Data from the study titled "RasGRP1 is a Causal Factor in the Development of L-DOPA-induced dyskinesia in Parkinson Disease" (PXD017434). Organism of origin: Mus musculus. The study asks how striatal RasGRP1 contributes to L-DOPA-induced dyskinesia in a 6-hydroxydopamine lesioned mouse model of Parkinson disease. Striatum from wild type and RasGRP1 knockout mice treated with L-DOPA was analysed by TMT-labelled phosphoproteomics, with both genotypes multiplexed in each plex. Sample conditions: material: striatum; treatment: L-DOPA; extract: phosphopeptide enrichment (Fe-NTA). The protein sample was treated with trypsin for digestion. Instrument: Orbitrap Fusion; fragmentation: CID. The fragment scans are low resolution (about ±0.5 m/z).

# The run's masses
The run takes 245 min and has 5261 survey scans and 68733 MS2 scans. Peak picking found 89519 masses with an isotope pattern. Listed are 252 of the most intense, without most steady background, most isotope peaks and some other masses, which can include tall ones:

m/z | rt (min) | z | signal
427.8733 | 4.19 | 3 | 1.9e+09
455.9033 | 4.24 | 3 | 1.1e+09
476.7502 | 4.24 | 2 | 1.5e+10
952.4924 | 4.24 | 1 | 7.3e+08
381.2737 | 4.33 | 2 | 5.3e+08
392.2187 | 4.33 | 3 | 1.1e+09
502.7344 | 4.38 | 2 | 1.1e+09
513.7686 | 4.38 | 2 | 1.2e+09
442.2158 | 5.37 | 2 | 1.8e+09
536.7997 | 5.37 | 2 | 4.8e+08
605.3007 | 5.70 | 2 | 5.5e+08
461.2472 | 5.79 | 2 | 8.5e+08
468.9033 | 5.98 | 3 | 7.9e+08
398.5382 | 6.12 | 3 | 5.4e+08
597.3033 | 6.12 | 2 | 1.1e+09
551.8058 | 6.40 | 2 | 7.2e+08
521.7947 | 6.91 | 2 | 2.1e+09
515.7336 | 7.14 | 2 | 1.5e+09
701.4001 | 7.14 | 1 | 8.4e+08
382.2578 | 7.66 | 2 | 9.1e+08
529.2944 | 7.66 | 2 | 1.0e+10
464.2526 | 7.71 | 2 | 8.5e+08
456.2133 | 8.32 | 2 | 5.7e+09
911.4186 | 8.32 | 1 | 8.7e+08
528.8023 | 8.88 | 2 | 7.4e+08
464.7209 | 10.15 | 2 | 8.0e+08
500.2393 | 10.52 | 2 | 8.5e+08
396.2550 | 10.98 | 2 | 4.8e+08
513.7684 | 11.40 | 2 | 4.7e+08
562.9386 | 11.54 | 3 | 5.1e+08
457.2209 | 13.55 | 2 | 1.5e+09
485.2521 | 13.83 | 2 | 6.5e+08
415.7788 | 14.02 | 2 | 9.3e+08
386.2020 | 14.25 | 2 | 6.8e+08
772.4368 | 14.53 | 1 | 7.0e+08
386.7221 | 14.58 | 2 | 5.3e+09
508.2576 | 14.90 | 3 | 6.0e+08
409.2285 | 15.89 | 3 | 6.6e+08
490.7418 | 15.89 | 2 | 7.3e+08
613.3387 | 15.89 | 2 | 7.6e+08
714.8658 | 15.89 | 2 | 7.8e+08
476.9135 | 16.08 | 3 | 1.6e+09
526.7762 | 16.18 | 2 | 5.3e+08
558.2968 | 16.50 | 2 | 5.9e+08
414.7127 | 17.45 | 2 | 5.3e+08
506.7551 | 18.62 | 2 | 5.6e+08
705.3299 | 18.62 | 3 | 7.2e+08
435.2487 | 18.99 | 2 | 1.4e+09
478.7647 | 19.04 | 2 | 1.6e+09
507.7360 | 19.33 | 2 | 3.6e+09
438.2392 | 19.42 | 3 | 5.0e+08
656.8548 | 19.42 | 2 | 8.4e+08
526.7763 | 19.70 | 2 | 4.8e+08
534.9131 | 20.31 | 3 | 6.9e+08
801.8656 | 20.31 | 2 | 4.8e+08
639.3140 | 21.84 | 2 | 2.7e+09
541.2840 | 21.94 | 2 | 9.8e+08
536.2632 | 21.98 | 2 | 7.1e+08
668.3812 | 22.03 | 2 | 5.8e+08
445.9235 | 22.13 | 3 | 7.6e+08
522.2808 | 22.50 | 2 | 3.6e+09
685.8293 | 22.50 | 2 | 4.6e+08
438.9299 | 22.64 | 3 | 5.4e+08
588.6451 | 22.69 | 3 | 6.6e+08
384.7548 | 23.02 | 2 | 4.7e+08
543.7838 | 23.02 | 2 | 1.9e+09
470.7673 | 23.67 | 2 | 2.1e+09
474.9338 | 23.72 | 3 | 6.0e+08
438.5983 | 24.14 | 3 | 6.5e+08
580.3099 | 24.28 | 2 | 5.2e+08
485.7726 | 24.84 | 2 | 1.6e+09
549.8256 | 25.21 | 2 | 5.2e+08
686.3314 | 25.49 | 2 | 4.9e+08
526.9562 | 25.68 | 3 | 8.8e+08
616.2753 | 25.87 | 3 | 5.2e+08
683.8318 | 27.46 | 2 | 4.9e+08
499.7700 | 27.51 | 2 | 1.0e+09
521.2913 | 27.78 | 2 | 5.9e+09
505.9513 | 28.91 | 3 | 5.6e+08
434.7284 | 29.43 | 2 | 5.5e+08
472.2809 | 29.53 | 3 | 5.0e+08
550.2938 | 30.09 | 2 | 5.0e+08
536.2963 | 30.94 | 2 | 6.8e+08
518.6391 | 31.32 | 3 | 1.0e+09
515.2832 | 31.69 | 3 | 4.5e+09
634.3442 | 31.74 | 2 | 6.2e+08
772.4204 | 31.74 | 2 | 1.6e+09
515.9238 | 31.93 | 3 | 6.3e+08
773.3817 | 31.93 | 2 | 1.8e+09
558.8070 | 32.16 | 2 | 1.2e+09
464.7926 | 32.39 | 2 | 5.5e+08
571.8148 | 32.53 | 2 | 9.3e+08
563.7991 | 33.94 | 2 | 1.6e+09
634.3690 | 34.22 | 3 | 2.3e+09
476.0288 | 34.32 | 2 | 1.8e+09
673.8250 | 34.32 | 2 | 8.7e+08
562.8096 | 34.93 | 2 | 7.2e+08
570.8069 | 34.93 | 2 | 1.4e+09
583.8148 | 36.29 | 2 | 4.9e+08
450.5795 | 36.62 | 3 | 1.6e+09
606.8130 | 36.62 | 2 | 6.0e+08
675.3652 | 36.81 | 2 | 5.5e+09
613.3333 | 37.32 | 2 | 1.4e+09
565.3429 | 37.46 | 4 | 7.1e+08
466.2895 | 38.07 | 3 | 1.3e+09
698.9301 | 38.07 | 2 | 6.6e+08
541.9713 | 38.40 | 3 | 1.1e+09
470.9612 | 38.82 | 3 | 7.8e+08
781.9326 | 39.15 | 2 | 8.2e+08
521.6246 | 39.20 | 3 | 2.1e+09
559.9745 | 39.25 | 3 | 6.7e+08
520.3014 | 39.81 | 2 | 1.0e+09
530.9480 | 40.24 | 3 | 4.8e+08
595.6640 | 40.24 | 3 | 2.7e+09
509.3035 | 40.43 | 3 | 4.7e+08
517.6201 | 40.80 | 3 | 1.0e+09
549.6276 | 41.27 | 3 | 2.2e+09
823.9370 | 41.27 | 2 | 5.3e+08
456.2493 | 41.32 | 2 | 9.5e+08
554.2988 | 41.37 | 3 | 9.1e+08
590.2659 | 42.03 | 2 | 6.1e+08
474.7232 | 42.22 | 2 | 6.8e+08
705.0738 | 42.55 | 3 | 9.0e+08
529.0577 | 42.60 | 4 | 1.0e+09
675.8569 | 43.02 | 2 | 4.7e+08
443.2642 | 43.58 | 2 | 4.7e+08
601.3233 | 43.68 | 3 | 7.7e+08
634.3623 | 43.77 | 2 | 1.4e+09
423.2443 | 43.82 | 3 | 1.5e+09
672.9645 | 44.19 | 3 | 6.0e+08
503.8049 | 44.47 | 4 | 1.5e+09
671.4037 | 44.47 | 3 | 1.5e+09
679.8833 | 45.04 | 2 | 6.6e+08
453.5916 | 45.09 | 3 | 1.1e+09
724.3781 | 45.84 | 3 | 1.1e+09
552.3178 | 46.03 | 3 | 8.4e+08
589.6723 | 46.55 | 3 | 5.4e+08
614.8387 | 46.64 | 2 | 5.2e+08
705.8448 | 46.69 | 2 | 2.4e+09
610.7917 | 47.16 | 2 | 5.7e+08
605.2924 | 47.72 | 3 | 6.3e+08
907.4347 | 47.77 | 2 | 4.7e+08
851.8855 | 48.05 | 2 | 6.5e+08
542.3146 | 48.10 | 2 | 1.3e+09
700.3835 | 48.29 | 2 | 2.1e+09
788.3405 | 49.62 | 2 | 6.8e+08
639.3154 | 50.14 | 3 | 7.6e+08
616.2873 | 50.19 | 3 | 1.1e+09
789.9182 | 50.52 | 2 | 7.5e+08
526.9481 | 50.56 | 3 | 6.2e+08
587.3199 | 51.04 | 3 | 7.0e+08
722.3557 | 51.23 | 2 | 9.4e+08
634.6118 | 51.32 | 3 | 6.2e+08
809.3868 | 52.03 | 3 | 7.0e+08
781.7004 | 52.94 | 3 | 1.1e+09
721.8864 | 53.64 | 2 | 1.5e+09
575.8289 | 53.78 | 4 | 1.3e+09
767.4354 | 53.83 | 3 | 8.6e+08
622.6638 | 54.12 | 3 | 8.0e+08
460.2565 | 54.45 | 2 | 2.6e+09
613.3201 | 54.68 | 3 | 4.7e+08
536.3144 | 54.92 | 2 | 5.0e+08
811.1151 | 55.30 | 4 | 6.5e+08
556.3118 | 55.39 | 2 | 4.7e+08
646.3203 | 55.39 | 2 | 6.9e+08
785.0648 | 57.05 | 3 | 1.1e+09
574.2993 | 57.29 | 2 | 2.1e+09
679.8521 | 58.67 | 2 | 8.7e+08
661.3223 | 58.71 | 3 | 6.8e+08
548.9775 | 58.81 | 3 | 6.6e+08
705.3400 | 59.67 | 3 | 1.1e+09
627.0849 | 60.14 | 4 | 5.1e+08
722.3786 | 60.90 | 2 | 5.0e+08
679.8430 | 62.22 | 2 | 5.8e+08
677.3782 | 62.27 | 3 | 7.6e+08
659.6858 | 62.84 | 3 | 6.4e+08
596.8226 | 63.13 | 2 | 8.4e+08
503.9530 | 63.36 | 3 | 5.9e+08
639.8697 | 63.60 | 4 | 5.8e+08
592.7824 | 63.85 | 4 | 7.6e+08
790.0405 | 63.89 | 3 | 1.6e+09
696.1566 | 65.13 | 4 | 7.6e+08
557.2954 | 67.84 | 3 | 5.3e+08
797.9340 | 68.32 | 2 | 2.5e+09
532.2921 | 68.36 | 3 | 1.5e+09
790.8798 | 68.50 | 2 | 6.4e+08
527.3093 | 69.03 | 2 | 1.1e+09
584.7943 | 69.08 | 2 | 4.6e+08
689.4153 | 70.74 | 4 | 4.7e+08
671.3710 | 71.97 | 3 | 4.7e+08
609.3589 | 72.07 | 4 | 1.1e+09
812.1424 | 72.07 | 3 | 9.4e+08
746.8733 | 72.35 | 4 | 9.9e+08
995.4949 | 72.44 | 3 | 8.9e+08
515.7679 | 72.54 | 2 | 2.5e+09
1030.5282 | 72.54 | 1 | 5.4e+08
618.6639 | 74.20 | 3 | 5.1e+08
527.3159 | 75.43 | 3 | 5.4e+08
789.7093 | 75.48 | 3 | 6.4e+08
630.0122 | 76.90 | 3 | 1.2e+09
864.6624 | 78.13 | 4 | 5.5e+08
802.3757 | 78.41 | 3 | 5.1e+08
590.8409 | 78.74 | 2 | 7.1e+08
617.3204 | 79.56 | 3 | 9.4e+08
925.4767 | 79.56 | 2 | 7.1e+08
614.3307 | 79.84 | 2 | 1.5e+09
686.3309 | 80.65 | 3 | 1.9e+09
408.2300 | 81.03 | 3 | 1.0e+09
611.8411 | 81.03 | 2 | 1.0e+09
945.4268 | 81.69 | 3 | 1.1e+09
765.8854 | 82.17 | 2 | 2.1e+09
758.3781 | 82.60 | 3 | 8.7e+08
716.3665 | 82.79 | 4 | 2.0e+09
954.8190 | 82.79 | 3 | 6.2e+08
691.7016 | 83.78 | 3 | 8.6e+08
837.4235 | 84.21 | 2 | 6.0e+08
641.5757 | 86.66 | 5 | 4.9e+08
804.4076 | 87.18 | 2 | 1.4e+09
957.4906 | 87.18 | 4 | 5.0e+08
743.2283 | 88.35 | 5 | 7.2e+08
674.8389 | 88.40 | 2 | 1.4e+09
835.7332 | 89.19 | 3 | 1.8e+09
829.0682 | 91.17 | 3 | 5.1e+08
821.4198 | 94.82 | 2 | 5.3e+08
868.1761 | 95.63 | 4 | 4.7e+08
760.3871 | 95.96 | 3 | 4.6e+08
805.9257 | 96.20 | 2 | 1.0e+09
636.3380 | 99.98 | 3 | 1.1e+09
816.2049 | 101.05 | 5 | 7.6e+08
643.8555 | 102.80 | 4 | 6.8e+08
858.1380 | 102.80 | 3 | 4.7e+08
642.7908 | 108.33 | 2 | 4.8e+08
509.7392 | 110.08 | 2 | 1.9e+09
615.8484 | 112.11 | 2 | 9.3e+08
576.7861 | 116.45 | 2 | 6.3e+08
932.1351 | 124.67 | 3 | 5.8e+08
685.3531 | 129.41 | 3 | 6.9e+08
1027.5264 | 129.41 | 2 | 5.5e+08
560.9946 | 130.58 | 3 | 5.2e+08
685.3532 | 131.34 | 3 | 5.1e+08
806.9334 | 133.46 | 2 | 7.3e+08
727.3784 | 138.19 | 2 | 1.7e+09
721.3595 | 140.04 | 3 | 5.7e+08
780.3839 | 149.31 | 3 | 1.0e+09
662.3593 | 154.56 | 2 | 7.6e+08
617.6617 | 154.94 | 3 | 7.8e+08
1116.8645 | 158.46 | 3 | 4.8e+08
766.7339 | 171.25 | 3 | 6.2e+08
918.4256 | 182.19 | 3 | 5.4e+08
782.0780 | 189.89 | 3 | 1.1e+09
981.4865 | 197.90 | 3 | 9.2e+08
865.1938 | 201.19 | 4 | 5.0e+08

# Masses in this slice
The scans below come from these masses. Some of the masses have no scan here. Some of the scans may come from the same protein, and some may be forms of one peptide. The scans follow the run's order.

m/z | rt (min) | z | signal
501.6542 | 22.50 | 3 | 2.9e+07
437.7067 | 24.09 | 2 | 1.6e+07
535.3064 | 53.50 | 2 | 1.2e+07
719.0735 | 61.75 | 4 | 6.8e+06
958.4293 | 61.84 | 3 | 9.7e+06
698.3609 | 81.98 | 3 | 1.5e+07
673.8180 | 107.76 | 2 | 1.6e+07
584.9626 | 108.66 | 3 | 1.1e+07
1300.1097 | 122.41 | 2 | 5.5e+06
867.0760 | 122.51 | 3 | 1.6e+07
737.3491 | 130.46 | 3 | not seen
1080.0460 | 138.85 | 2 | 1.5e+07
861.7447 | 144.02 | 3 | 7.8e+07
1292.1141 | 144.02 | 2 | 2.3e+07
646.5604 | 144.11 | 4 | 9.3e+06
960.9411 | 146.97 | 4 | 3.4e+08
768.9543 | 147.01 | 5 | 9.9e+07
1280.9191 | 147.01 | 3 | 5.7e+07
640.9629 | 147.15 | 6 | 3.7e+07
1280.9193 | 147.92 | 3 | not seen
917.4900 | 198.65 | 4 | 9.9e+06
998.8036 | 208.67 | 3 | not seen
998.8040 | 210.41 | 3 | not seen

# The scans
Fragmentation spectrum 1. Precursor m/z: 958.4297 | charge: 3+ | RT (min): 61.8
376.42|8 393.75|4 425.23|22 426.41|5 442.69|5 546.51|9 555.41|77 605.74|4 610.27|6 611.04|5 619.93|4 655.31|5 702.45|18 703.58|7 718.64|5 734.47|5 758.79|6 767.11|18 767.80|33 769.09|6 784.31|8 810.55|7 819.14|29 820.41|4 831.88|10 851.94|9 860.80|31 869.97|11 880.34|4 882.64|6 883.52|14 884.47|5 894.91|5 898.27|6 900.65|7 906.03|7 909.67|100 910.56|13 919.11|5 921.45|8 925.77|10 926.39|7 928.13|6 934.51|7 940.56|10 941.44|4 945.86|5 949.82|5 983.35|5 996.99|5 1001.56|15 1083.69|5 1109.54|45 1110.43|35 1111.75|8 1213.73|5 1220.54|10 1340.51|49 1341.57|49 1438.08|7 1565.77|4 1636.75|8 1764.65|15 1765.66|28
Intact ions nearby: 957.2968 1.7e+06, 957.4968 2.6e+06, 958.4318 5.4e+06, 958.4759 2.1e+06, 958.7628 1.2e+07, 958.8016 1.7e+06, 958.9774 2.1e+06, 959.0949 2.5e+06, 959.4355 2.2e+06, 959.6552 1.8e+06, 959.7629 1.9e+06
Fragment annotation: 555.41 is y7++ | 1340.51 is b9+ | 1341.57 is b9+ isotope | 1109.54 is y7+ | 1110.43 is y7+ isotope | 767.80 is y11++ | 819.14 is b12++ | 702.45 is y4+ | 1764.65 is b13+ | 883.52 is y5+ | 1220.54 is y8-NH3+ | 925.77 is p-H3PO4+++ | 831.88 is y12++ | 1636.75 is b12+ | 376.42 is y1+ | 703.58 is y4+ isotope | 884.47 is y5+ isotope | 1565.77 is b11+ | 605.74 is y9-H3PO4++
Best candidate: [TMT6plex]-SEM[Oxidation]C[Carbamidomethyl]ENSEQPQAQPET[Phospho]PTQK[TMT6plex] (very strong, 98%)

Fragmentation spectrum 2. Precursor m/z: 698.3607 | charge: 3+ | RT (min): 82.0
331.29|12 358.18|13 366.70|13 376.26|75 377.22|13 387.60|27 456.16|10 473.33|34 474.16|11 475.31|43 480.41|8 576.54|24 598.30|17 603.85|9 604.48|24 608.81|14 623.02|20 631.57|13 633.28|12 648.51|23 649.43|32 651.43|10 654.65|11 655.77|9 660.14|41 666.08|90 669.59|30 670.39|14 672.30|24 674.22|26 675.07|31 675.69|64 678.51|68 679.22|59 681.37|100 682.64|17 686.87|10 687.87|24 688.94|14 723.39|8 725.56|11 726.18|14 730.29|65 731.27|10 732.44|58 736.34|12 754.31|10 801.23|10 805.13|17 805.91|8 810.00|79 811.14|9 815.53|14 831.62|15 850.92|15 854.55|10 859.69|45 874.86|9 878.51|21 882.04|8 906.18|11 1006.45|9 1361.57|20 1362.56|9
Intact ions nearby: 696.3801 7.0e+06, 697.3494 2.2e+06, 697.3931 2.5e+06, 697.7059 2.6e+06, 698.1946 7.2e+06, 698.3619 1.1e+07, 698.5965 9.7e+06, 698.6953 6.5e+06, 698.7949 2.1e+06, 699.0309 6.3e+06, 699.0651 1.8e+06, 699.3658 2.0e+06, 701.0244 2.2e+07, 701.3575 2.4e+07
Fragment annotation: 681.37 is b10++ | 666.08 is p-H3PO4+++ | 810.00 is b12++ | 376.26 is y1+ | 732.44 is y4+ | 859.69 is b13++ | 475.31 is y2+ | 674.22 is b4-H2O+ | 604.48 is y3+ | 878.51 is b6+ | 623.02 is b9-H2O++ | 1361.57 is b10+ | 831.62 is y5+ | 608.81 is y8++ | 366.70 is y4++ | 377.22 is y1+ isotope | 331.29 is b1+ | 736.34 is b11-H2O++ | 651.43 is b5-H3PO4+ | 1006.45 is b7+ | 1362.56 is b10+ isotope | 480.41 is y6++ | 882.04 is y13++
Best candidate: [TMT6plex]-TPS[Phospho]PGEQQQVQEVK[TMT6plex] (strong, 95%)

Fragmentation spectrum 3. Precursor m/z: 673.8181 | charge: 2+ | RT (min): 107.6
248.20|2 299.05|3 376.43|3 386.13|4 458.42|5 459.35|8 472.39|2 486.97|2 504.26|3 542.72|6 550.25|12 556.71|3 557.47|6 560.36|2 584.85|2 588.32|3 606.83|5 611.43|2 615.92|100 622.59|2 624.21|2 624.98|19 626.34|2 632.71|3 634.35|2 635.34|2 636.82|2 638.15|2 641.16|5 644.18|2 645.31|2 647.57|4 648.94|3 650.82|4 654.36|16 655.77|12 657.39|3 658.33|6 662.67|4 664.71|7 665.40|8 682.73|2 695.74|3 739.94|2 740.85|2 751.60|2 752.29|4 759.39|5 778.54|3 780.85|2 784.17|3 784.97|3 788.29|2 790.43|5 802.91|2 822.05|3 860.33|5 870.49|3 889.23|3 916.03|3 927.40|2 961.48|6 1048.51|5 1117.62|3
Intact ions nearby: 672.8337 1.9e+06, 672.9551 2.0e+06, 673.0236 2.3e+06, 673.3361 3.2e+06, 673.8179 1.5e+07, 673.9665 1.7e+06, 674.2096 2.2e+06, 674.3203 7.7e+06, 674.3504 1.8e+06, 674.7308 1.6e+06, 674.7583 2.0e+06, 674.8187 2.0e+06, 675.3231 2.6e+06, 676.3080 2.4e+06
Fragment annotation: 624.98 is p-H3PO4++ | 654.36 is b4-H2O+ | 557.47 is b3+ | 961.48 is b7+ | 759.39 is b5+ | 1048.51 is b8+ | 458.42 is b2+ | 860.33 is b6+ | 386.13 is y3+ | 1117.62 is b9-H3PO4+ | 588.32 is y5+ | 889.23 is y8+ | 299.05 is y2+
Best candidate: [TMT6plex]-EVVDSTTSS[Phospho]L (strong, 95%)

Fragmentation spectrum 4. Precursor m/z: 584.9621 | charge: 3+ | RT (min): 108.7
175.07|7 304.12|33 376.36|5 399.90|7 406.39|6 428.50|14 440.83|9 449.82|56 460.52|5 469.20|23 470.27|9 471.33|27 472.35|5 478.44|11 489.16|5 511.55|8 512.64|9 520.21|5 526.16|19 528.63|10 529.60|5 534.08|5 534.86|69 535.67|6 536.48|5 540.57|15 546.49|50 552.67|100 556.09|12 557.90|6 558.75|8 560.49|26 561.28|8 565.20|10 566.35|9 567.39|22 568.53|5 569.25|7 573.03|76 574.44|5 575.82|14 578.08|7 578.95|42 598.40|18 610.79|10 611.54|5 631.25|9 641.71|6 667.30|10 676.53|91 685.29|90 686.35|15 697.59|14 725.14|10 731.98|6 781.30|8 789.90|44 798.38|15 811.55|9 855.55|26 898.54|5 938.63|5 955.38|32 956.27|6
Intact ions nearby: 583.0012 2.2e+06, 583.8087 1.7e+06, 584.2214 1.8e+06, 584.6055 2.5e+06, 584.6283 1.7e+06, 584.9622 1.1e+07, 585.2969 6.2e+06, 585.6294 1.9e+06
Fragment annotation: 552.67 is p-H3PO4+++ | 676.53 is b12-H3PO4++ | 685.29 is y5+ | 534.86 is b9++ | 449.82 is b7++ | 789.90 is b13++ | 304.12 is y2+ | 955.38 is b8+ | 471.33 is b3+ | 855.55 is y7+ | 598.40 is y4+ | 686.35 is y5+ isotope | 798.38 is y6+ | 428.50 is y7++ | 697.59 is b5+ or y13-NH3++ | 478.44 is b8++ | 667.30 is y5-H2O+ | 528.63 is y9++ | 440.83 is b7-H2O++ | 811.55 is b6+ | 399.90 is y6++ | 175.07 is y1+ | 956.27 is b8+ isotope | 641.71 is y11++ | 898.54 is b7+ | 472.35 is b3+ isotope
Best candidate: [TMT6plex]-LGAPENSGIST[Phospho]LER (moderate, 70%) / [TMT6plex]-LGAPENSGIS[Phospho]TLER (very weak, 30%)

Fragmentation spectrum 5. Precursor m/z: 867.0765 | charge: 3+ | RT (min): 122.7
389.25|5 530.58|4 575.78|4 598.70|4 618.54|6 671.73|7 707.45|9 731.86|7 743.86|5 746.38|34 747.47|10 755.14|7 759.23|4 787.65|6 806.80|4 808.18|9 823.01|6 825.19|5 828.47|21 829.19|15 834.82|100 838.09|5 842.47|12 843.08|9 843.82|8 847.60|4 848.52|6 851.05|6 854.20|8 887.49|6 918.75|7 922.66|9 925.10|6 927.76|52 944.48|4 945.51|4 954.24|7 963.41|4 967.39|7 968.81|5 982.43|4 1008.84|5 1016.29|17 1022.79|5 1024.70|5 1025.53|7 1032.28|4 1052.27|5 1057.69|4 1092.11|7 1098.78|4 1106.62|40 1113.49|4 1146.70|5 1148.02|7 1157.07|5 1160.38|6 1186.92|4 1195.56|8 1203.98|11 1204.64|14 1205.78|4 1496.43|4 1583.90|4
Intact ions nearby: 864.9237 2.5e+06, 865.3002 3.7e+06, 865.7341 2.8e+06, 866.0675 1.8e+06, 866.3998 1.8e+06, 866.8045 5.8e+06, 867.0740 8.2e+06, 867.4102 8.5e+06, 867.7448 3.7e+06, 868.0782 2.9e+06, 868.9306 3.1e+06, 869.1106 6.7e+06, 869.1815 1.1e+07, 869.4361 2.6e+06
Fragment annotation: 834.82 is p-H3PO4+++ | 927.76 is y15++ | 746.38 is b6+ | 828.47 is y13++ | 1016.29 is y8+ | 1203.98 is b20-H2O++ | 747.47 is b6+ isotope | 843.08 is b7+ | 808.18 is b14-H3PO4++ | 887.49 is y7+ | 1160.38 is b10-H3PO4+ | 389.25 is y3+ | 944.48 is b8+ | 759.23 is y6+
Best candidate: [TMT6plex]-ETTGGAPTM[Oxidation]S[Phospho]PDLEQEQLTIR (very strong, 98%)

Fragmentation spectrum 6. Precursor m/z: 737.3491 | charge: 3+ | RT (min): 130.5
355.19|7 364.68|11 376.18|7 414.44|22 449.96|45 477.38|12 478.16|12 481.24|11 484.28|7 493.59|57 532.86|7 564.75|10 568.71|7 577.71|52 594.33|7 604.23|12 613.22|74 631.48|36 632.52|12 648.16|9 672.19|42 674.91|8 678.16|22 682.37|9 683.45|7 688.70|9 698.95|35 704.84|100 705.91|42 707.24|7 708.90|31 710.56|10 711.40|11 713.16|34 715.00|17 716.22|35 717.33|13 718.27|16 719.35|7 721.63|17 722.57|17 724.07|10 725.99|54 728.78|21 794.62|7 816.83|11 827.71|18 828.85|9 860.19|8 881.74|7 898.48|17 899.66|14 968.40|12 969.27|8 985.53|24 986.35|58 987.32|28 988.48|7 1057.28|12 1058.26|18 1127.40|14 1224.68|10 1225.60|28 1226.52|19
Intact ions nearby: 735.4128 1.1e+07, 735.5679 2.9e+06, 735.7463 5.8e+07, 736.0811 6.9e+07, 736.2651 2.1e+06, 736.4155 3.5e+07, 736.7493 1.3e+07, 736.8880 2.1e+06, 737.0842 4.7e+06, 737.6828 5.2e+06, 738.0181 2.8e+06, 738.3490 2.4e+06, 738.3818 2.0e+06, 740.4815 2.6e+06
Fragment annotation: no ion series assigned
Best candidate: none found

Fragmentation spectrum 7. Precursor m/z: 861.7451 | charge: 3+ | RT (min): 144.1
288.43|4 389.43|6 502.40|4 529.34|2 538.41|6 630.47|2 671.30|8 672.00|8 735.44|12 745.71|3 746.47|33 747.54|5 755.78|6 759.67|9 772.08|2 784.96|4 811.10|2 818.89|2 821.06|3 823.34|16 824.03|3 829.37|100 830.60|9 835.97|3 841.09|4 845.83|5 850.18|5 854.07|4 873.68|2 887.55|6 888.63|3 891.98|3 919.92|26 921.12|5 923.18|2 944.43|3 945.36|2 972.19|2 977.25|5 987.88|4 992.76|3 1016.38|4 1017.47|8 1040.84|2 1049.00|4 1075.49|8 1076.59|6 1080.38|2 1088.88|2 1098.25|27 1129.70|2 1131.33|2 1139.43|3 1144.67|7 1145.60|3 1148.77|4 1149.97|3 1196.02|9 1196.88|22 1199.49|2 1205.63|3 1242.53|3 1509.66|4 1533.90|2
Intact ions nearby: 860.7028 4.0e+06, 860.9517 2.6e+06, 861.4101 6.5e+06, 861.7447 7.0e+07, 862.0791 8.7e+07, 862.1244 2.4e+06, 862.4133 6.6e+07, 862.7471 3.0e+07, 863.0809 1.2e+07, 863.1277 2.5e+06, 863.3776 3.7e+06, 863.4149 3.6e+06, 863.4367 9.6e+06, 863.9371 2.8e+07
Compared with scan 5, the neutral mass is about 15.99 Da lighter. The peaks in common include that scan's b6+, b8+, y3+, y6+ and y7+. Shifted by that mass, divided by the ion's charge: that scan's y15++ to 919.92.
Fragment annotation: 829.37 is p-H3PO4+++ | 746.47 is b6+ | 1098.25 is b18++ | 919.92 is y15++ | 735.44 is b13-H3PO4++ | 1196.02 is b20-H2O++ | 759.67 is y6+ | 1075.49 is b9+ | 1144.67 is b10-H3PO4+ | 1076.59 is b9+ isotope | 389.43 is y3+ | 887.55 is y7+ | 747.54 is b6+ isotope | 1049.00 is b18-H3PO4++ | 502.40 is y4+ | 1148.77 is b19++ | 288.43 is y2+ | 1242.53 is b10+ | 1145.60 is b10-H3PO4+ isotope | 944.43 is b8+ | 888.63 is y7+ isotope | 992.76 is b17-H3PO4++ | 630.47 is y5+ | 1129.70 is y9+
Best candidate: [TMT6plex]-ETTGGAPTMS[Phospho]PDLEQEQLTIR (very strong, 98%)

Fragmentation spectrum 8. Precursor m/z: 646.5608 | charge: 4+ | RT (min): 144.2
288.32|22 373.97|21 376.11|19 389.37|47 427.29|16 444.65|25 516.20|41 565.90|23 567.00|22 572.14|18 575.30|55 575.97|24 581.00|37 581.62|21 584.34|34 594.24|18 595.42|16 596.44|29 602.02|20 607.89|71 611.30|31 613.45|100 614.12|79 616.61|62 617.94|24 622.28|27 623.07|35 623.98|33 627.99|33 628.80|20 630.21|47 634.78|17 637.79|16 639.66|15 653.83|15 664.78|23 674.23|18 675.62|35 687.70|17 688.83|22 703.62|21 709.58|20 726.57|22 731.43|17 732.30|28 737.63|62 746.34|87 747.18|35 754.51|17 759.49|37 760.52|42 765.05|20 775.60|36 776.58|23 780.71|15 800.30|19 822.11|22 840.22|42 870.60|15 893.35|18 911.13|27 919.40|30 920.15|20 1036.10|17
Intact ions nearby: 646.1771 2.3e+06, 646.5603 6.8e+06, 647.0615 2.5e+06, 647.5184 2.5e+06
The same neutral mass as scan 7, at another charge and at about the same time. Shared peaks include scan 7's b6+, y2+, y3+, y5+ and y6+.
Fragment annotation: 746.34 is b6+ | 630.21 is y5+ | 389.37 is y3+ | 759.49 is y6+ | 775.60 is b13-H2O++ | 623.07 is y10++ | 747.18 is b6+ isotope | 919.40 is y15++ | 822.11 is y14-H3PO4++ | 288.32 is y2+
Best candidate: [TMT6plex]-ETTGGAPTMS[Phospho]PDLEQEQLTIR (moderate, 75%) / [TMT6plex]-ETTGGAPT[Phospho]MSPDLEQEQLTIR (very weak, 20%)

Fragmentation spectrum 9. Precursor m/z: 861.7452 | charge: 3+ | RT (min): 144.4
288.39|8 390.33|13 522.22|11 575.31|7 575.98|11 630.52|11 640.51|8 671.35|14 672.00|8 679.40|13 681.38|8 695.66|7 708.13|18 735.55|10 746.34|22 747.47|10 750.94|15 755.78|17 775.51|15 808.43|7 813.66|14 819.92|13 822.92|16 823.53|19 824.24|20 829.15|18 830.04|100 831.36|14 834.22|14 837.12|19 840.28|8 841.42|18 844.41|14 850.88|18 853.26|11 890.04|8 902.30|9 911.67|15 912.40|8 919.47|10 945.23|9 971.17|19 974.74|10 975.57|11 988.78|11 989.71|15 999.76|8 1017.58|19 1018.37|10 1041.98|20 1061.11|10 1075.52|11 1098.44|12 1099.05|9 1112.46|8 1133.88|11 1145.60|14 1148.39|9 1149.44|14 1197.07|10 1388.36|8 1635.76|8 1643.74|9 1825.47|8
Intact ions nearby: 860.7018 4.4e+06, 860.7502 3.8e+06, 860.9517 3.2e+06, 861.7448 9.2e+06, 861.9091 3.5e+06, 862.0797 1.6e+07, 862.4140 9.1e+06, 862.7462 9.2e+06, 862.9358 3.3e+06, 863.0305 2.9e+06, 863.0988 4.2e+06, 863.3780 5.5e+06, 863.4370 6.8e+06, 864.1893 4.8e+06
The same precursor as scan 7 and at about the same time. Shared peaks include that scan's b6+, b9+, b18++, b19++, y2+, y5+ and y15++.
Fragment annotation: 746.34 is b6+ | 829.15 is p-H3PO4+++ | 775.51 is b13-H2O++ | 671.35 is y11++ | 1098.44 is b18++ | 1075.52 is b9+ | 630.52 is y5+ | 735.55 is b13-H3PO4++ | 919.47 is y15++ | 747.47 is b6+ isotope | 1148.39 is b19++ | 288.39 is y2+ | 1112.46 is y9-NH3+
Best candidate: [TMT6plex]-ETTGGAPTMS[Phospho]PDLEQEQLTIR (strong, 85%)

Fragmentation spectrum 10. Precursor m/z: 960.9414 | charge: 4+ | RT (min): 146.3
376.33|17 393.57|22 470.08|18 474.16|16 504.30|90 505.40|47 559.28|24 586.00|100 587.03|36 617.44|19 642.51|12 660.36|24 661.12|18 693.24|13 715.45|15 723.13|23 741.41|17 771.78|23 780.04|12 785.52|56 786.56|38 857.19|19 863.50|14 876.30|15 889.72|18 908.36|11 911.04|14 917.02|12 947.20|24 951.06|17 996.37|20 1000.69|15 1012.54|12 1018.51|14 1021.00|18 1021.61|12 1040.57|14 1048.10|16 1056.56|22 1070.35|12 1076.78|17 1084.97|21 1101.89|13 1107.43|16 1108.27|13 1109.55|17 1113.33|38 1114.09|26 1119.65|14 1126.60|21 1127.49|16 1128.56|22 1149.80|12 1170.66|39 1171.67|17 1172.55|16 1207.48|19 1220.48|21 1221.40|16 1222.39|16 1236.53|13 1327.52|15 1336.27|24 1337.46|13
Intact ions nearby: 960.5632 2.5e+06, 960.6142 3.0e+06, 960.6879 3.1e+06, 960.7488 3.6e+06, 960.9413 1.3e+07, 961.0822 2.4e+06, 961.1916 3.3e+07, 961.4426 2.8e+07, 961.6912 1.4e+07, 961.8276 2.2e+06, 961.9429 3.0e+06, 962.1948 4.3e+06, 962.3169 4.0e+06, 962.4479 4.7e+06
Fragment annotation: 586.00 is y10++ | 504.30 is y3+ | 785.52 is y6+ | 1170.66 is y10+ | 559.28 is b6+ | 1336.27 is b30++ | 660.36 is b7+ | 1128.56 is y24++ | 1220.48 is b12-H2O+ | 617.44 is y4+ | 1207.48 is b26++ | 1021.00 is y21++ | 376.33 is y1+ | 1221.40 is b12-H2O+ isotope | 917.02 is b20-H3PO4++
Best candidate: [Acetyl]-AESSAATQS[Phospho]PSVSSSSSGAEPSALGGGGGSPGAC[Carbamidomethyl]PALGAK[TMT6plex] (moderate, 65%) / [Acetyl]-AESSAATQSPS[Phospho]VSSSSSGAEPSALGGGGGSPGAC[Carbamidomethyl]PALGAK[TMT6plex] (very weak, 5%)

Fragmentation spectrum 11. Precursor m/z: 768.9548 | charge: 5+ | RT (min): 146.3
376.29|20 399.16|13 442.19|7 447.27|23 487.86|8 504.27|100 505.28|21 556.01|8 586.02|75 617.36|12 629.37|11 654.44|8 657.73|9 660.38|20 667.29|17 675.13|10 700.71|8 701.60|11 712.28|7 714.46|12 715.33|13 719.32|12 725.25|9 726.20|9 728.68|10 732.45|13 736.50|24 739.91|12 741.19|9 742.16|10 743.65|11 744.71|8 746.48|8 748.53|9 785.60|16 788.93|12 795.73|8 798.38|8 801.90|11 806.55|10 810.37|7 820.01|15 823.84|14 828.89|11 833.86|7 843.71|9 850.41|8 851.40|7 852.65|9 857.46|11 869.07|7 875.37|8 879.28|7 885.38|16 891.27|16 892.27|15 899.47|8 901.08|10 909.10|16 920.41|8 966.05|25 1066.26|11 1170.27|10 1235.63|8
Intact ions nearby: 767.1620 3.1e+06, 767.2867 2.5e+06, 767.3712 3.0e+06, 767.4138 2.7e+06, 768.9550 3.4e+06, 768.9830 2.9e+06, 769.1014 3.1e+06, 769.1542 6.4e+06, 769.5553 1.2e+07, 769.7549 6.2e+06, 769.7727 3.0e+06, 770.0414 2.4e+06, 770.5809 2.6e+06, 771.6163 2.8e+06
Fragment annotation: 504.27 is y3+ | 586.02 is y10++ | 966.05 is b20++ | 447.27 is y2+ | 505.28 is y3+ isotope | 376.29 is y1+ | 660.38 is b7+ | 785.60 is y6+ | 399.16 is b4-H2O+ | 617.36 is y4+ | 629.37 is y11++ | 1235.63 is b27++
Best candidate: [Acetyl]-AESSAATQS[Phospho]PSVSSSSSGAEPSALGGGGGSPGAC[Carbamidomethyl]PALGAK[TMT6plex] (very weak, 20%) / [Acetyl]-AESSAATQSPS[Phospho]VSSSSSGAEPSALGGGGGSPGAC[Carbamidomethyl]PALGAK[TMT6plex] (very weak, 15%) / [Acetyl]-AESSAATQSPSVS[Phospho]SSSSGAEPSALGGGGGSPGAC[Carbamidomethyl]PALGAK[TMT6plex] (very weak, 10%) / [Acetyl]-AESSAATQSPSVSS[Phospho]SSSGAEPSALGGGGGSPGAC[Carbamidomethyl]PALGAK[TMT6plex] (very weak, 10%)

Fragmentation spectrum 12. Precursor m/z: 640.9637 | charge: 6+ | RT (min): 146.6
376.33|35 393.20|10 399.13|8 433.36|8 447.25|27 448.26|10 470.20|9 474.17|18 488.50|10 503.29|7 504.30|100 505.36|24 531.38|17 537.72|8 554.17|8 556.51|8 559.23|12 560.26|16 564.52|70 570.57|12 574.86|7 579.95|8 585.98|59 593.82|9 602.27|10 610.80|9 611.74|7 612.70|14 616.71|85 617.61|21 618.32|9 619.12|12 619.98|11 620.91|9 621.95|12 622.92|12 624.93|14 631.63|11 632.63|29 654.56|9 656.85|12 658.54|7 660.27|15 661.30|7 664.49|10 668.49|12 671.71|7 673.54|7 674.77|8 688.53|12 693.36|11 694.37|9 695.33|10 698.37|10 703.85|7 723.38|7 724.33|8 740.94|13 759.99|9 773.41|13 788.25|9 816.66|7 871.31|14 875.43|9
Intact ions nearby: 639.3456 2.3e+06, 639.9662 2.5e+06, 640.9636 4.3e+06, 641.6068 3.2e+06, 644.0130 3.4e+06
Fragment annotation: 504.30 is y3+ | 585.98 is y10++ | 376.33 is y1+ | 447.25 is y2+ | 505.36 is y3+ isotope | 660.27 is b7+ | 624.93 is p-H3PO4^6 | 688.53 is y5+ | 559.23 is b6+ | 448.26 is y2+ isotope | 470.20 is b5-H2O+ | 788.25 is b8+ | 399.13 is b4-H2O+ | 661.30 is b7+ isotope
Best candidate: [Acetyl]-AESSAATQS[Phospho]PSVSSSSSGAEPSALGGGGGSPGAC[Carbamidomethyl]PALGAK[TMT6plex] (very weak, 25%) / [Acetyl]-AESSAATQSPS[Phospho]VSSSSSGAEPSALGGGGGSPGAC[Carbamidomethyl]PALGAK[TMT6plex] (very weak, 15%) / [Acetyl]-AESSAATQSPSVS[Phospho]SSSSGAEPSALGGGGGSPGAC[Carbamidomethyl]PALGAK[TMT6plex] (very weak, 10%) / [Acetyl]-AESSAATQSPSVSSSS[Phospho]SGAEPSALGGGGGSPGAC[Carbamidomethyl]PALGAK[TMT6plex] (very weak, 10%)

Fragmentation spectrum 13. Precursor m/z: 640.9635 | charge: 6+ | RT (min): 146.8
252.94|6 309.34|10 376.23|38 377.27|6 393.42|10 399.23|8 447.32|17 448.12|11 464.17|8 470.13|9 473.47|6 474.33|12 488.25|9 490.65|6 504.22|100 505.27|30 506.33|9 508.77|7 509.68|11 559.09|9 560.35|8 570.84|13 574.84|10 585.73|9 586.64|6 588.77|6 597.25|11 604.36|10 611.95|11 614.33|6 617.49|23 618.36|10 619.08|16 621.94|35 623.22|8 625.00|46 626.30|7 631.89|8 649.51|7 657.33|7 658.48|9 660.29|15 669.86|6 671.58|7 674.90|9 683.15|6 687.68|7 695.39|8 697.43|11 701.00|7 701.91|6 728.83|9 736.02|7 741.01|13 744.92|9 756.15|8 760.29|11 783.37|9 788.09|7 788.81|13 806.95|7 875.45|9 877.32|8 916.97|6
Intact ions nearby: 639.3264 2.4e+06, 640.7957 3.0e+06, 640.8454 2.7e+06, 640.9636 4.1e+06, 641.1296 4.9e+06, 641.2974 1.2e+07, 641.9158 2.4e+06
Fragment annotation: 504.22 is y3+ | 625.00 is p-H3PO4^6 | 376.23 is y1+ | 505.27 is y3+ isotope | 617.49 is y4+ | 447.32 is y2+ | 660.29 is b7+ | 393.42 is y6++ | 618.36 is y4+ isotope | 309.34 is y4++ | 559.09 is b6+ | 488.25 is b5+ | 470.13 is b5-H2O+ | 399.23 is b4-H2O+ | 508.77 is y8++ | 377.27 is y1+ isotope | 473.47 is y7++ | 916.97 is b20-H3PO4++
Best candidate: [Acetyl]-AESSAATQS[Phospho]PSVSSSSSGAEPSALGGGGGSPGAC[Carbamidomethyl]PALGAK[TMT6plex] (very weak, 30%) / [Acetyl]-AESSAATQSPS[Phospho]VSSSSSGAEPSALGGGGGSPGAC[Carbamidomethyl]PALGAK[TMT6plex] (very weak, 15%) / [Acetyl]-AESSAATQSPSVSSSSSGAEPSALGGGGGS[Phospho]PGAC[Carbamidomethyl]PALGAK[TMT6plex] (very weak, 15%) / [Acetyl]-AESSAATQSPSVSS[Phospho]SSSGAEPSALGGGGGSPGAC[Carbamidomethyl]PALGAK[TMT6plex] (very weak, 5%)

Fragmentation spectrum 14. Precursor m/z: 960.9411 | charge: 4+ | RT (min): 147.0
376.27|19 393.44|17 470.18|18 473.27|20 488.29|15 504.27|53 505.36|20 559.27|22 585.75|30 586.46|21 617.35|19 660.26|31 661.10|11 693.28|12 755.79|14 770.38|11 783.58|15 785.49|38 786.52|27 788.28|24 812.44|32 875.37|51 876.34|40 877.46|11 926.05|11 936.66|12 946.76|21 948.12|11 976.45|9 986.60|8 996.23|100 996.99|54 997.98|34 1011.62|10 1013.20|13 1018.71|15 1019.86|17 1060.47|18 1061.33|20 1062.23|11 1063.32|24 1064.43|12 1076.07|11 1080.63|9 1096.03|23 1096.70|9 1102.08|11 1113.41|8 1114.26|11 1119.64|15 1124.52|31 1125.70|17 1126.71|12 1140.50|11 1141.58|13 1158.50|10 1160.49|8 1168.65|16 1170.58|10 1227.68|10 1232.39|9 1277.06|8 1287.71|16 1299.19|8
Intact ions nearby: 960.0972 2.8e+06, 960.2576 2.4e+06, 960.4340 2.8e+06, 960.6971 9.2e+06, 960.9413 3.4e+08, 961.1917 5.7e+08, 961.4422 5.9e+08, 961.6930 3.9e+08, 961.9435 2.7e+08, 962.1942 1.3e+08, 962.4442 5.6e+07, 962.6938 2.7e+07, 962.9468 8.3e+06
Fragment annotation: 996.23 is y20++ | 504.27 is y3+ | 875.37 is b9+ | 785.49 is y6+ | 660.26 is b7+ | 1124.52 is y23++ | 788.28 is b8+ | 1096.03 is y22++ | 559.27 is b6+ | 505.36 is y3+ isotope | 473.27 is y7++ | 376.27 is y1+ | 617.35 is y4+ | 1060.47 is y21++ | 470.18 is b5-H2O+ | 393.44 is y6++ | 488.29 is b5+ | 783.58 is y15++ | 936.66 is p-H3PO4++++ | 1140.50 is b12-H2O+ | 661.10 is b7+ isotope | 926.05 is b20++ | 1011.62 is y21-H3PO4++ | 1170.58 is y10+ | 1158.50 is b12+
Best candidate: [Acetyl]-AESSAATQSPSVSSSSSGAEPSALGGGGGS[Phospho]PGAC[Carbamidomethyl]PALGAK[TMT6plex] (moderate, 75%) / [Acetyl]-AESSAATQSPSVSSSSSGAEPS[Phospho]ALGGGGGSPGAC[Carbamidomethyl]PALGAK[TMT6plex] (very weak, 10%)

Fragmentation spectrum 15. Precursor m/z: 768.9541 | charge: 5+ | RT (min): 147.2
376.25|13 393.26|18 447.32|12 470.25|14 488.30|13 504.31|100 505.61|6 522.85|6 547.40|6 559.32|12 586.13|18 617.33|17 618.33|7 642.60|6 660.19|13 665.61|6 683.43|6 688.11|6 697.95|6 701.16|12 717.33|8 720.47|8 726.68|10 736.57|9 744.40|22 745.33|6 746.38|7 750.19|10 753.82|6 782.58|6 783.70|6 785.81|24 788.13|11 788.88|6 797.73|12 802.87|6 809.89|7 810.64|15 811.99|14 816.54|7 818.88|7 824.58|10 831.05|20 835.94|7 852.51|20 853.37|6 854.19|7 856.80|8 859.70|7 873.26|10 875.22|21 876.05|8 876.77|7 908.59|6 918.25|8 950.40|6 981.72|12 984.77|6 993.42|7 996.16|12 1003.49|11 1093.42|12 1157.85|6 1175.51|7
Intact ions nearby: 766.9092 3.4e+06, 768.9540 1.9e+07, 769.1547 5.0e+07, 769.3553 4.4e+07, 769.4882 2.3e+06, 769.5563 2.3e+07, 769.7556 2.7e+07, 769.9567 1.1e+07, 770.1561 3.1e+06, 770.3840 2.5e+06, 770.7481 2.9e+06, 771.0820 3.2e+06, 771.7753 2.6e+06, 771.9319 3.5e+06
Fragment annotation: 504.31 is y3+ | 875.22 is b9+ | 393.26 is y6++ | 586.13 is y10++ | 617.33 is y4+ | 811.99 is y16++ | 470.25 is b5-H2O+ | 660.19 is b7+ | 488.30 is b5+ | 376.25 is y1+ | 559.32 is b6+ | 996.16 is y20++ | 447.32 is y2+ | 788.13 is b8+ | 876.05 is b9+ isotope | 618.33 is y4+ isotope | 697.95 is y12++
Best candidate: [Acetyl]-AESSAATQSPSVSSSSSGAEPSALGGGGGS[Phospho]PGAC[Carbamidomethyl]PALGAK[TMT6plex] (weak, 55%) / [Acetyl]-AESSAATQSPS[Phospho]VSSSSSGAEPSALGGGGGSPGAC[Carbamidomethyl]PALGAK[TMT6plex] (very weak, 5%) / [Acetyl]-AESSAATQS[Phospho]PSVSSSSSGAEPSALGGGGGSPGAC[Carbamidomethyl]PALGAK[TMT6plex] (very weak, 5%) / [Acetyl]-AESSAATQSPSVSSSSS[Phospho]GAEPSALGGGGGSPGAC[Carbamidomethyl]PALGAK[TMT6plex] (very weak, 5%)

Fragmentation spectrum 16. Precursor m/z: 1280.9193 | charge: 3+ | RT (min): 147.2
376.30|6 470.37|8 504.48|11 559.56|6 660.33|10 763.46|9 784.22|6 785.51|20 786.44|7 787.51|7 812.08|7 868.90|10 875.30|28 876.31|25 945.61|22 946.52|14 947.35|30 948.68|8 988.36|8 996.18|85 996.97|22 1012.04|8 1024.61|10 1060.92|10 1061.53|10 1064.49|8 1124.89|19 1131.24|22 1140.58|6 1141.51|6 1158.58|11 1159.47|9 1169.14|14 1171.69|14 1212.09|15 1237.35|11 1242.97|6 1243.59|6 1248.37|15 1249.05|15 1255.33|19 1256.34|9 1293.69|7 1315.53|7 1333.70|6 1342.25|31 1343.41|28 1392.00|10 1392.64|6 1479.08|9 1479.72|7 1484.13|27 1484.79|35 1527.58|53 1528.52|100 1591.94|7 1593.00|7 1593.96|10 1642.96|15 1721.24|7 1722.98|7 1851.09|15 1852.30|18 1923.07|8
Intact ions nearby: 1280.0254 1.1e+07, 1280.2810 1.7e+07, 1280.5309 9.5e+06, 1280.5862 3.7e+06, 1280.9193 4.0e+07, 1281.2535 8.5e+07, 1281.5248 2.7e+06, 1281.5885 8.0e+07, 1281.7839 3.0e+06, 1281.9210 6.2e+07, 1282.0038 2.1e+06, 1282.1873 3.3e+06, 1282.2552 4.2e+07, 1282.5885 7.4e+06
Fragment annotation: 1528.52 is b34++ or b35-H3PO4++ | 996.18 is y20++ | 1527.58 is y32++ | 1342.25 is y28++ | 947.35 is y20-H3PO4++ or y19++ | 875.30 is b9+ | 1484.13 is y31++ | 945.61 is y7+ | 785.51 is y6+ | 1124.89 is y23++ | 1255.33 is y26++ | 1248.37 is p-H3PO4+++ | 946.52 is y7+ isotope | 1158.58 is b12+ | 504.48 is y3+ | 660.33 is b7+ | 1593.96 is b17+ | 1392.00 is y29++ | 1060.92 is y21++ | 1159.47 is b12+ isotope | 470.37 is b5-H2O+ | 786.44 is y6+ isotope | 812.08 is y16++ | 1479.72 is b34-H3PO4++ | 1315.53 is b14-NH3+ | 1140.58 is b12-H2O+ | 1243.59 is b29-H2O++ | 376.30 is y1+
Best candidate: [Acetyl]-AESSAATQSPSVSSSSSGAEPSALGGGGGS[Phospho]PGAC[Carbamidomethyl]PALGAK[TMT6plex] (moderate, 80%) / [Acetyl]-AESSAATQSPSVSSSSSGAEPS[Phospho]ALGGGGGSPGAC[Carbamidomethyl]PALGAK[TMT6plex] (very weak, 5%)

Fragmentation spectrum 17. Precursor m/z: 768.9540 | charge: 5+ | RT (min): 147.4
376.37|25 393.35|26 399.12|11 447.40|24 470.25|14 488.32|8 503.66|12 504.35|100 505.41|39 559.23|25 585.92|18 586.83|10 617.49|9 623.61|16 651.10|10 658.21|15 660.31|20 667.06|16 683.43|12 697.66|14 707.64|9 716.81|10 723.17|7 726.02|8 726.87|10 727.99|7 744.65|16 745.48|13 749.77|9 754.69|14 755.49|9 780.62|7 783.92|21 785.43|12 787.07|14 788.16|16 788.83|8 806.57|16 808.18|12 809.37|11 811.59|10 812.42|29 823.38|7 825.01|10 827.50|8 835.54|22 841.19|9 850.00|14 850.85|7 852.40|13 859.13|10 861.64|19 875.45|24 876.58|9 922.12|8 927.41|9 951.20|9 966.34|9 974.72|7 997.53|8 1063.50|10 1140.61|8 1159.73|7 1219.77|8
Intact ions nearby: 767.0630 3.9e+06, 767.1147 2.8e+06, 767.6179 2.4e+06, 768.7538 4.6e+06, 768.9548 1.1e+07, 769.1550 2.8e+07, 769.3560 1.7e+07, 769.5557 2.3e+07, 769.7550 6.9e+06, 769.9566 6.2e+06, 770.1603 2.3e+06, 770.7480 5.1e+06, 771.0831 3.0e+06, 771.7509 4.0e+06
Fragment annotation: 504.35 is y3+ | 505.41 is y3+ isotope | 393.35 is y6++ | 376.37 is y1+ | 559.23 is b6+ | 447.40 is y2+ | 875.45 is b9+ | 660.31 is b7+ | 585.92 is y10++ | 470.25 is b5-H2O+ | 785.43 is y6+ | 617.49 is y4+ | 876.58 is b9+ isotope | 749.77 is p-H3PO4^5 | 488.32 is b5+ | 974.72 is b21++
Best candidate: [Acetyl]-AESSAATQSPSVSSSSSGAEPSALGGGGGS[Phospho]PGAC[Carbamidomethyl]PALGAK[TMT6plex] (weak, 45%) / [Acetyl]-AESSAATQSPS[Phospho]VSSSSSGAEPSALGGGGGSPGAC[Carbamidomethyl]PALGAK[TMT6plex] (very weak, 10%) / [Acetyl]-AESSAATQS[Phospho]PSVSSSSSGAEPSALGGGGGSPGAC[Carbamidomethyl]PALGAK[TMT6plex] (very weak, 5%) / [Acetyl]-AESSAATQSPSVSSSS[Phospho]SGAEPSALGGGGGSPGAC[Carbamidomethyl]PALGAK[TMT6plex] (very weak, 5%)

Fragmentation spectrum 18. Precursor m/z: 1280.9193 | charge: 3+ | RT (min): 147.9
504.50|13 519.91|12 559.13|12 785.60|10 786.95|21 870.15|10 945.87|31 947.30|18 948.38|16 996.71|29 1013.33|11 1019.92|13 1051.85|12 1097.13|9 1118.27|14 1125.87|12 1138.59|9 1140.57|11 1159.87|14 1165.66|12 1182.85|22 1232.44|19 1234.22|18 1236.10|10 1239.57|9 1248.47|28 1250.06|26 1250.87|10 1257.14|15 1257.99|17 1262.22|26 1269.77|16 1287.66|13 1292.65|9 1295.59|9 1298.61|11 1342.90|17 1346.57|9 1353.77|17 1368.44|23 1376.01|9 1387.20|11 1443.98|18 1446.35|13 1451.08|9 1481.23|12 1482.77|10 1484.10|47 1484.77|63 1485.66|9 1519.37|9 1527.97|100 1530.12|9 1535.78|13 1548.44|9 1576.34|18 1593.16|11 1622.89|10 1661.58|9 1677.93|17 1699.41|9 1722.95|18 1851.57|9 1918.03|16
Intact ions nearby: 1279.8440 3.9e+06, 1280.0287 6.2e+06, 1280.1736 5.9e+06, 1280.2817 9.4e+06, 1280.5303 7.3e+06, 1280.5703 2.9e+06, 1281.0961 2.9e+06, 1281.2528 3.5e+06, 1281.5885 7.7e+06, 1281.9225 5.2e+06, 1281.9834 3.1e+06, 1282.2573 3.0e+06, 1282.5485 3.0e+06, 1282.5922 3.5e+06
Fragment annotation: 1484.10 is y31++ | 945.87 is y7+ | 1248.47 is p-H3PO4+++ | 1353.77 is y13-H3PO4+ | 504.50 is y3+ | 559.13 is b6+ | 1298.61 is y27++ | 1140.57 is b12-H2O+ | 1622.89 is y16+ | 785.60 is y6+ | 1138.59 is b25++ | 1239.57 is y11-H3PO4+
Best candidate: [Acetyl]-AESSAATQSPSVSSSSSGAEPSALGGGGGS[Phospho]PGAC[Carbamidomethyl]PALGAK[TMT6plex] (very weak, 20%) / [Acetyl]-AESSAATQS[Phospho]PSVSSSSSGAEPSALGGGGGSPGAC[Carbamidomethyl]PALGAK[TMT6plex] (very weak, 15%) / [Acetyl]-AESSAATQSPSVSSSS[Phospho]SGAEPSALGGGGGSPGAC[Carbamidomethyl]PALGAK[TMT6plex] (very weak, 10%) / [Acetyl]-AESSAATQSPSVSSSSS[Phospho]GAEPSALGGGGGSPGAC[Carbamidomethyl]PALGAK[TMT6plex] (very weak, 10%)

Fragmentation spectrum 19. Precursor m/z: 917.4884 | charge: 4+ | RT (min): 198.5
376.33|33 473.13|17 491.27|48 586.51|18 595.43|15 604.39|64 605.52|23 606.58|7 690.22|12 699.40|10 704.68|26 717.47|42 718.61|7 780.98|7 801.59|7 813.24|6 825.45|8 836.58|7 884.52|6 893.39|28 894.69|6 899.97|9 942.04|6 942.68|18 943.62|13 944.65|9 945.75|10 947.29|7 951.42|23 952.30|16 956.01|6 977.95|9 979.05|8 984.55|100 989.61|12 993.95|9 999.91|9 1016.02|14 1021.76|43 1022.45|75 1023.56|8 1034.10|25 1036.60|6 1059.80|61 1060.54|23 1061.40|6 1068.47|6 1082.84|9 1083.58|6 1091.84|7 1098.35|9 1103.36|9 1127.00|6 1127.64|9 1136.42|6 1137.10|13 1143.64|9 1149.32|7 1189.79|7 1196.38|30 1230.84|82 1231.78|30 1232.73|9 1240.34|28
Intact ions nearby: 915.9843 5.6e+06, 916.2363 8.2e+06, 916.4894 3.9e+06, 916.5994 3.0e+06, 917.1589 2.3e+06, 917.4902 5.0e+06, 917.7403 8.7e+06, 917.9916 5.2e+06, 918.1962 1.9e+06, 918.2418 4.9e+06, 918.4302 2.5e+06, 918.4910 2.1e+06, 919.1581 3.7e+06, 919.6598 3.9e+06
Fragment annotation: 1230.84 is b19-H2O++ | 604.39 is y3+ | 491.27 is y2+ | 717.47 is y4+ | 376.33 is y1+ | 1196.38 is b18++ | 1034.10 is b16-H3PO4++ | 605.52 is y3+ isotope | 595.43 is y8++ | 999.91 is b15++ | 1082.84 is b17-H3PO4++ or b16++ | 718.61 is y4+ isotope | 1189.79 is y8+ | 942.04 is b14++
Best candidate: [TMT6plex]-SLSPSELPVASVEK[TMT6plex]DS[Phospho]PESPFEVIIDK[TMT6plex] (moderate, 70%) / [TMT6plex]-SLS[Phospho]PSELPVASVEK[TMT6plex]DSPESPFEVIIDK[TMT6plex] (very weak, 10%) / [TMT6plex]-SLSPSELPVASVEK[TMT6plex]DSPES[Phospho]PFEVIIDK[TMT6plex] (very weak, 10%) / [TMT6plex]-SLSPSELPVAS[Phospho]VEK[TMT6plex]DSPESPFEVIIDK[TMT6plex] (very weak, 5%)

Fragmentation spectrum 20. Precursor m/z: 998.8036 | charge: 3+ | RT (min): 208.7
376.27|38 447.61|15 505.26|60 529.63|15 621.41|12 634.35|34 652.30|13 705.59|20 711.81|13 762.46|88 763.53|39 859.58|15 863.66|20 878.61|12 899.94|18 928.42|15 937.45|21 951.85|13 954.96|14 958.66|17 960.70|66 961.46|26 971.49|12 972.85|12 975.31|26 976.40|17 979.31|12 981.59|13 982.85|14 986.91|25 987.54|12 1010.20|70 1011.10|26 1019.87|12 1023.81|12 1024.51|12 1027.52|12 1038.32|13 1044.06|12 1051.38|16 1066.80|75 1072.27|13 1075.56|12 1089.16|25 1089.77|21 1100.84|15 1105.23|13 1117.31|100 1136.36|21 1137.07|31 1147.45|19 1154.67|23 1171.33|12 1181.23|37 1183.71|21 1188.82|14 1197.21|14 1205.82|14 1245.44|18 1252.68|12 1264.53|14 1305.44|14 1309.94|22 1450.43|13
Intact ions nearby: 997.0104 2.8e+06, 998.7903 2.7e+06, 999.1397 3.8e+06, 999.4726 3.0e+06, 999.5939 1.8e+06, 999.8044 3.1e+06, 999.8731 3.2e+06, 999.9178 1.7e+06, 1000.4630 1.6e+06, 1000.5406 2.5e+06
Fragment annotation: 1117.31 is b18++ | 762.46 is y5+ | 1066.80 is b17++ | 1010.20 is b16++ | 960.70 is b15++ | 505.26 is y2+ | 763.53 is y5+ isotope | 376.27 is y1+ | 1181.23 is b20++ | 634.35 is y3+ | 1245.44 is b9-H2O+ or b21++ | 859.58 is b13++ | 621.41 is b3+ | 1075.56 is y8+
Best candidate: [TMT6plex]-YVEDTDGSS[Phospho]PEDLMAVLTGAEEK[TMT6plex] (moderate, 70%) / [TMT6plex]-YVEDTDGS[Phospho]SPEDLMAVLTGAEEK[TMT6plex] (very weak, 20%) / [TMT6plex]-YVEDT[Phospho]DGSSPEDLMAVLTGAEEK[TMT6plex] (very weak, 5%)

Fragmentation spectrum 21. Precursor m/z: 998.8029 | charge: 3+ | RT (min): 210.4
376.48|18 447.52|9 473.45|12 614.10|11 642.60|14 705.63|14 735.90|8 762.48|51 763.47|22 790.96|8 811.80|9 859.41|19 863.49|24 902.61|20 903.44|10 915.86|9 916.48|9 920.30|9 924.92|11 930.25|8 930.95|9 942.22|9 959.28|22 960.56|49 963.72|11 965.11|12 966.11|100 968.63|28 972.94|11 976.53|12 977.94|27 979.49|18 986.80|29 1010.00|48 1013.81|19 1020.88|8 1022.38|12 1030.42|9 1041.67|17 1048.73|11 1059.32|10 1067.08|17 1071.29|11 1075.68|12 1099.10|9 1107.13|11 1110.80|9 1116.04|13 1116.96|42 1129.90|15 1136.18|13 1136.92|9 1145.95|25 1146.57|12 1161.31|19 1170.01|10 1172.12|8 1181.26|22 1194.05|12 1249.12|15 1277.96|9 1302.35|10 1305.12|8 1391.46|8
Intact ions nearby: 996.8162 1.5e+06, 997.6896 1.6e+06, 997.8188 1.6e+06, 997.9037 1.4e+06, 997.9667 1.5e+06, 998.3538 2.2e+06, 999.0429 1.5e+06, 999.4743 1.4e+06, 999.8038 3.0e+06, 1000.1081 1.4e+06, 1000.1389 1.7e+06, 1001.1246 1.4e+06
Fragment annotation: 966.11 is p-H3PO4+++ | 762.48 is y5+ | 960.56 is b15++ | 1010.00 is b16++ | 1116.96 is b18++ | 1145.95 is b19++ | 863.49 is y6+ | 763.47 is y5+ isotope | 1181.26 is b20++ | 859.41 is b13++ | 376.48 is y1+ | 705.63 is y4+ | 1146.57 is y9+ | 976.53 is y7+ | 1075.68 is y8+ | 1022.38 is y17++ | 924.92 is b14++ | 1277.96 is y10+
Best candidate: [TMT6plex]-YVEDTDGSS[Phospho]PEDLMAVLTGAEEK[TMT6plex] (moderate, 75%) / [TMT6plex]-YVEDTDGS[Phospho]SPEDLMAVLTGAEEK[TMT6plex] (very weak, 20%)

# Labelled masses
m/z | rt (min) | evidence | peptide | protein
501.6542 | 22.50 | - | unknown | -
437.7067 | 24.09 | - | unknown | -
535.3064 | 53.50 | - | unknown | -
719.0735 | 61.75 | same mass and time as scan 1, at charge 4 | [TMT6plex]-SEM[Oxidation]C[Carbamidomethyl]ENSEQPQAQPET[Phospho]PTQK[TMT6plex] | Rtn3
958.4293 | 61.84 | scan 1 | [TMT6plex]-SEM[Oxidation]C[Carbamidomethyl]ENSEQPQAQPET[Phospho]PTQK[TMT6plex] | Rtn3
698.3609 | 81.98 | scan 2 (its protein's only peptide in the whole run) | [TMT6plex]-TPS[Phospho]PGEQQQVQEVK[TMT6plex] | Small membrane A-kinase anchor protein (Q9CPS8) (rests on one peptide)
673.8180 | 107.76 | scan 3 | [TMT6plex]-EVVDSTTSS[Phospho]L | Grm2
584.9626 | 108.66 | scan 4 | [TMT6plex]-LGAPENSGIST[Phospho]LER (site uncertain) | Farp1
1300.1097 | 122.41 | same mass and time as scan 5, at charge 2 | [TMT6plex]-ETTGGAPTM[Oxidation]S[Phospho]PDLEQEQLTIR | Rtn3
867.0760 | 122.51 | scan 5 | [TMT6plex]-ETTGGAPTM[Oxidation]S[Phospho]PDLEQEQLTIR | Rtn3
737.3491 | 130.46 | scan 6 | unknown | -
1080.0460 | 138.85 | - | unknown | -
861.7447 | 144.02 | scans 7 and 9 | [TMT6plex]-ETTGGAPTMS[Phospho]PDLEQEQLTIR | Rtn3
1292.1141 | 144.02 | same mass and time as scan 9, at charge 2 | [TMT6plex]-ETTGGAPTMS[Phospho]PDLEQEQLTIR | Rtn3
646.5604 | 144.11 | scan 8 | [TMT6plex]-ETTGGAPTMS[Phospho]PDLEQEQLTIR (site uncertain) | Rtn3
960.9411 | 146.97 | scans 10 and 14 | [Acetyl]-AESSAATQSPSVSSSSSGAEPSALGGGGGS[Phospho]PGAC[Carbamidomethyl]PALGAK[TMT6plex] (site uncertain) | Rtn3
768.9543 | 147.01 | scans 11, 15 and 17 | [Acetyl]-AESSAATQSPSVSSSSSGAEPSALGGGGGS[Phospho]PGAC[Carbamidomethyl]PALGAK[TMT6plex] (uncertain) | Rtn3, if the peptide is right
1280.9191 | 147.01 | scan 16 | [Acetyl]-AESSAATQSPSVSSSSSGAEPSALGGGGGS[Phospho]PGAC[Carbamidomethyl]PALGAK[TMT6plex] (site uncertain) | Rtn3
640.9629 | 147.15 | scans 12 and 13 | [Acetyl]-AESSAATQS[Phospho]PSVSSSSSGAEPSALGGGGGSPGAC[Carbamidomethyl]PALGAK[TMT6plex] (only a guess) | Rtn3, if the peptide is right
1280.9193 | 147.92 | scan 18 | [Acetyl]-AESSAATQSPSVSSSSSGAEPSALGGGGGS[Phospho]PGAC[Carbamidomethyl]PALGAK[TMT6plex] (only a guess) | Rtn3, if the peptide is right
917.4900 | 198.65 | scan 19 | [TMT6plex]-SLSPSELPVASVEK[TMT6plex]DS[Phospho]PESPFEVIIDK[TMT6plex] (site uncertain) | Rtn3
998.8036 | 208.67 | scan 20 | [TMT6plex]-YVEDTDGSS[Phospho]PEDLMAVLTGAEEK[TMT6plex] (site uncertain) | Rtn3
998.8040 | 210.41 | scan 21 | [TMT6plex]-YVEDTDGSS[Phospho]PEDLMAVLTGAEEK[TMT6plex] (site uncertain) | Rtn3

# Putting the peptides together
- Scans 1, 5, 7, 8, 9, 14, 16, 19, 20 and 21: 5 peptides of Reticulon-3 (Rtn3, Q9ES97). These scans cover residues 2-41, 215-241, 509-528, 589-611 and 664-684 of its 964 residues. Scans 10, 11, 12, 13, 15, 17 and 18 may belong here too.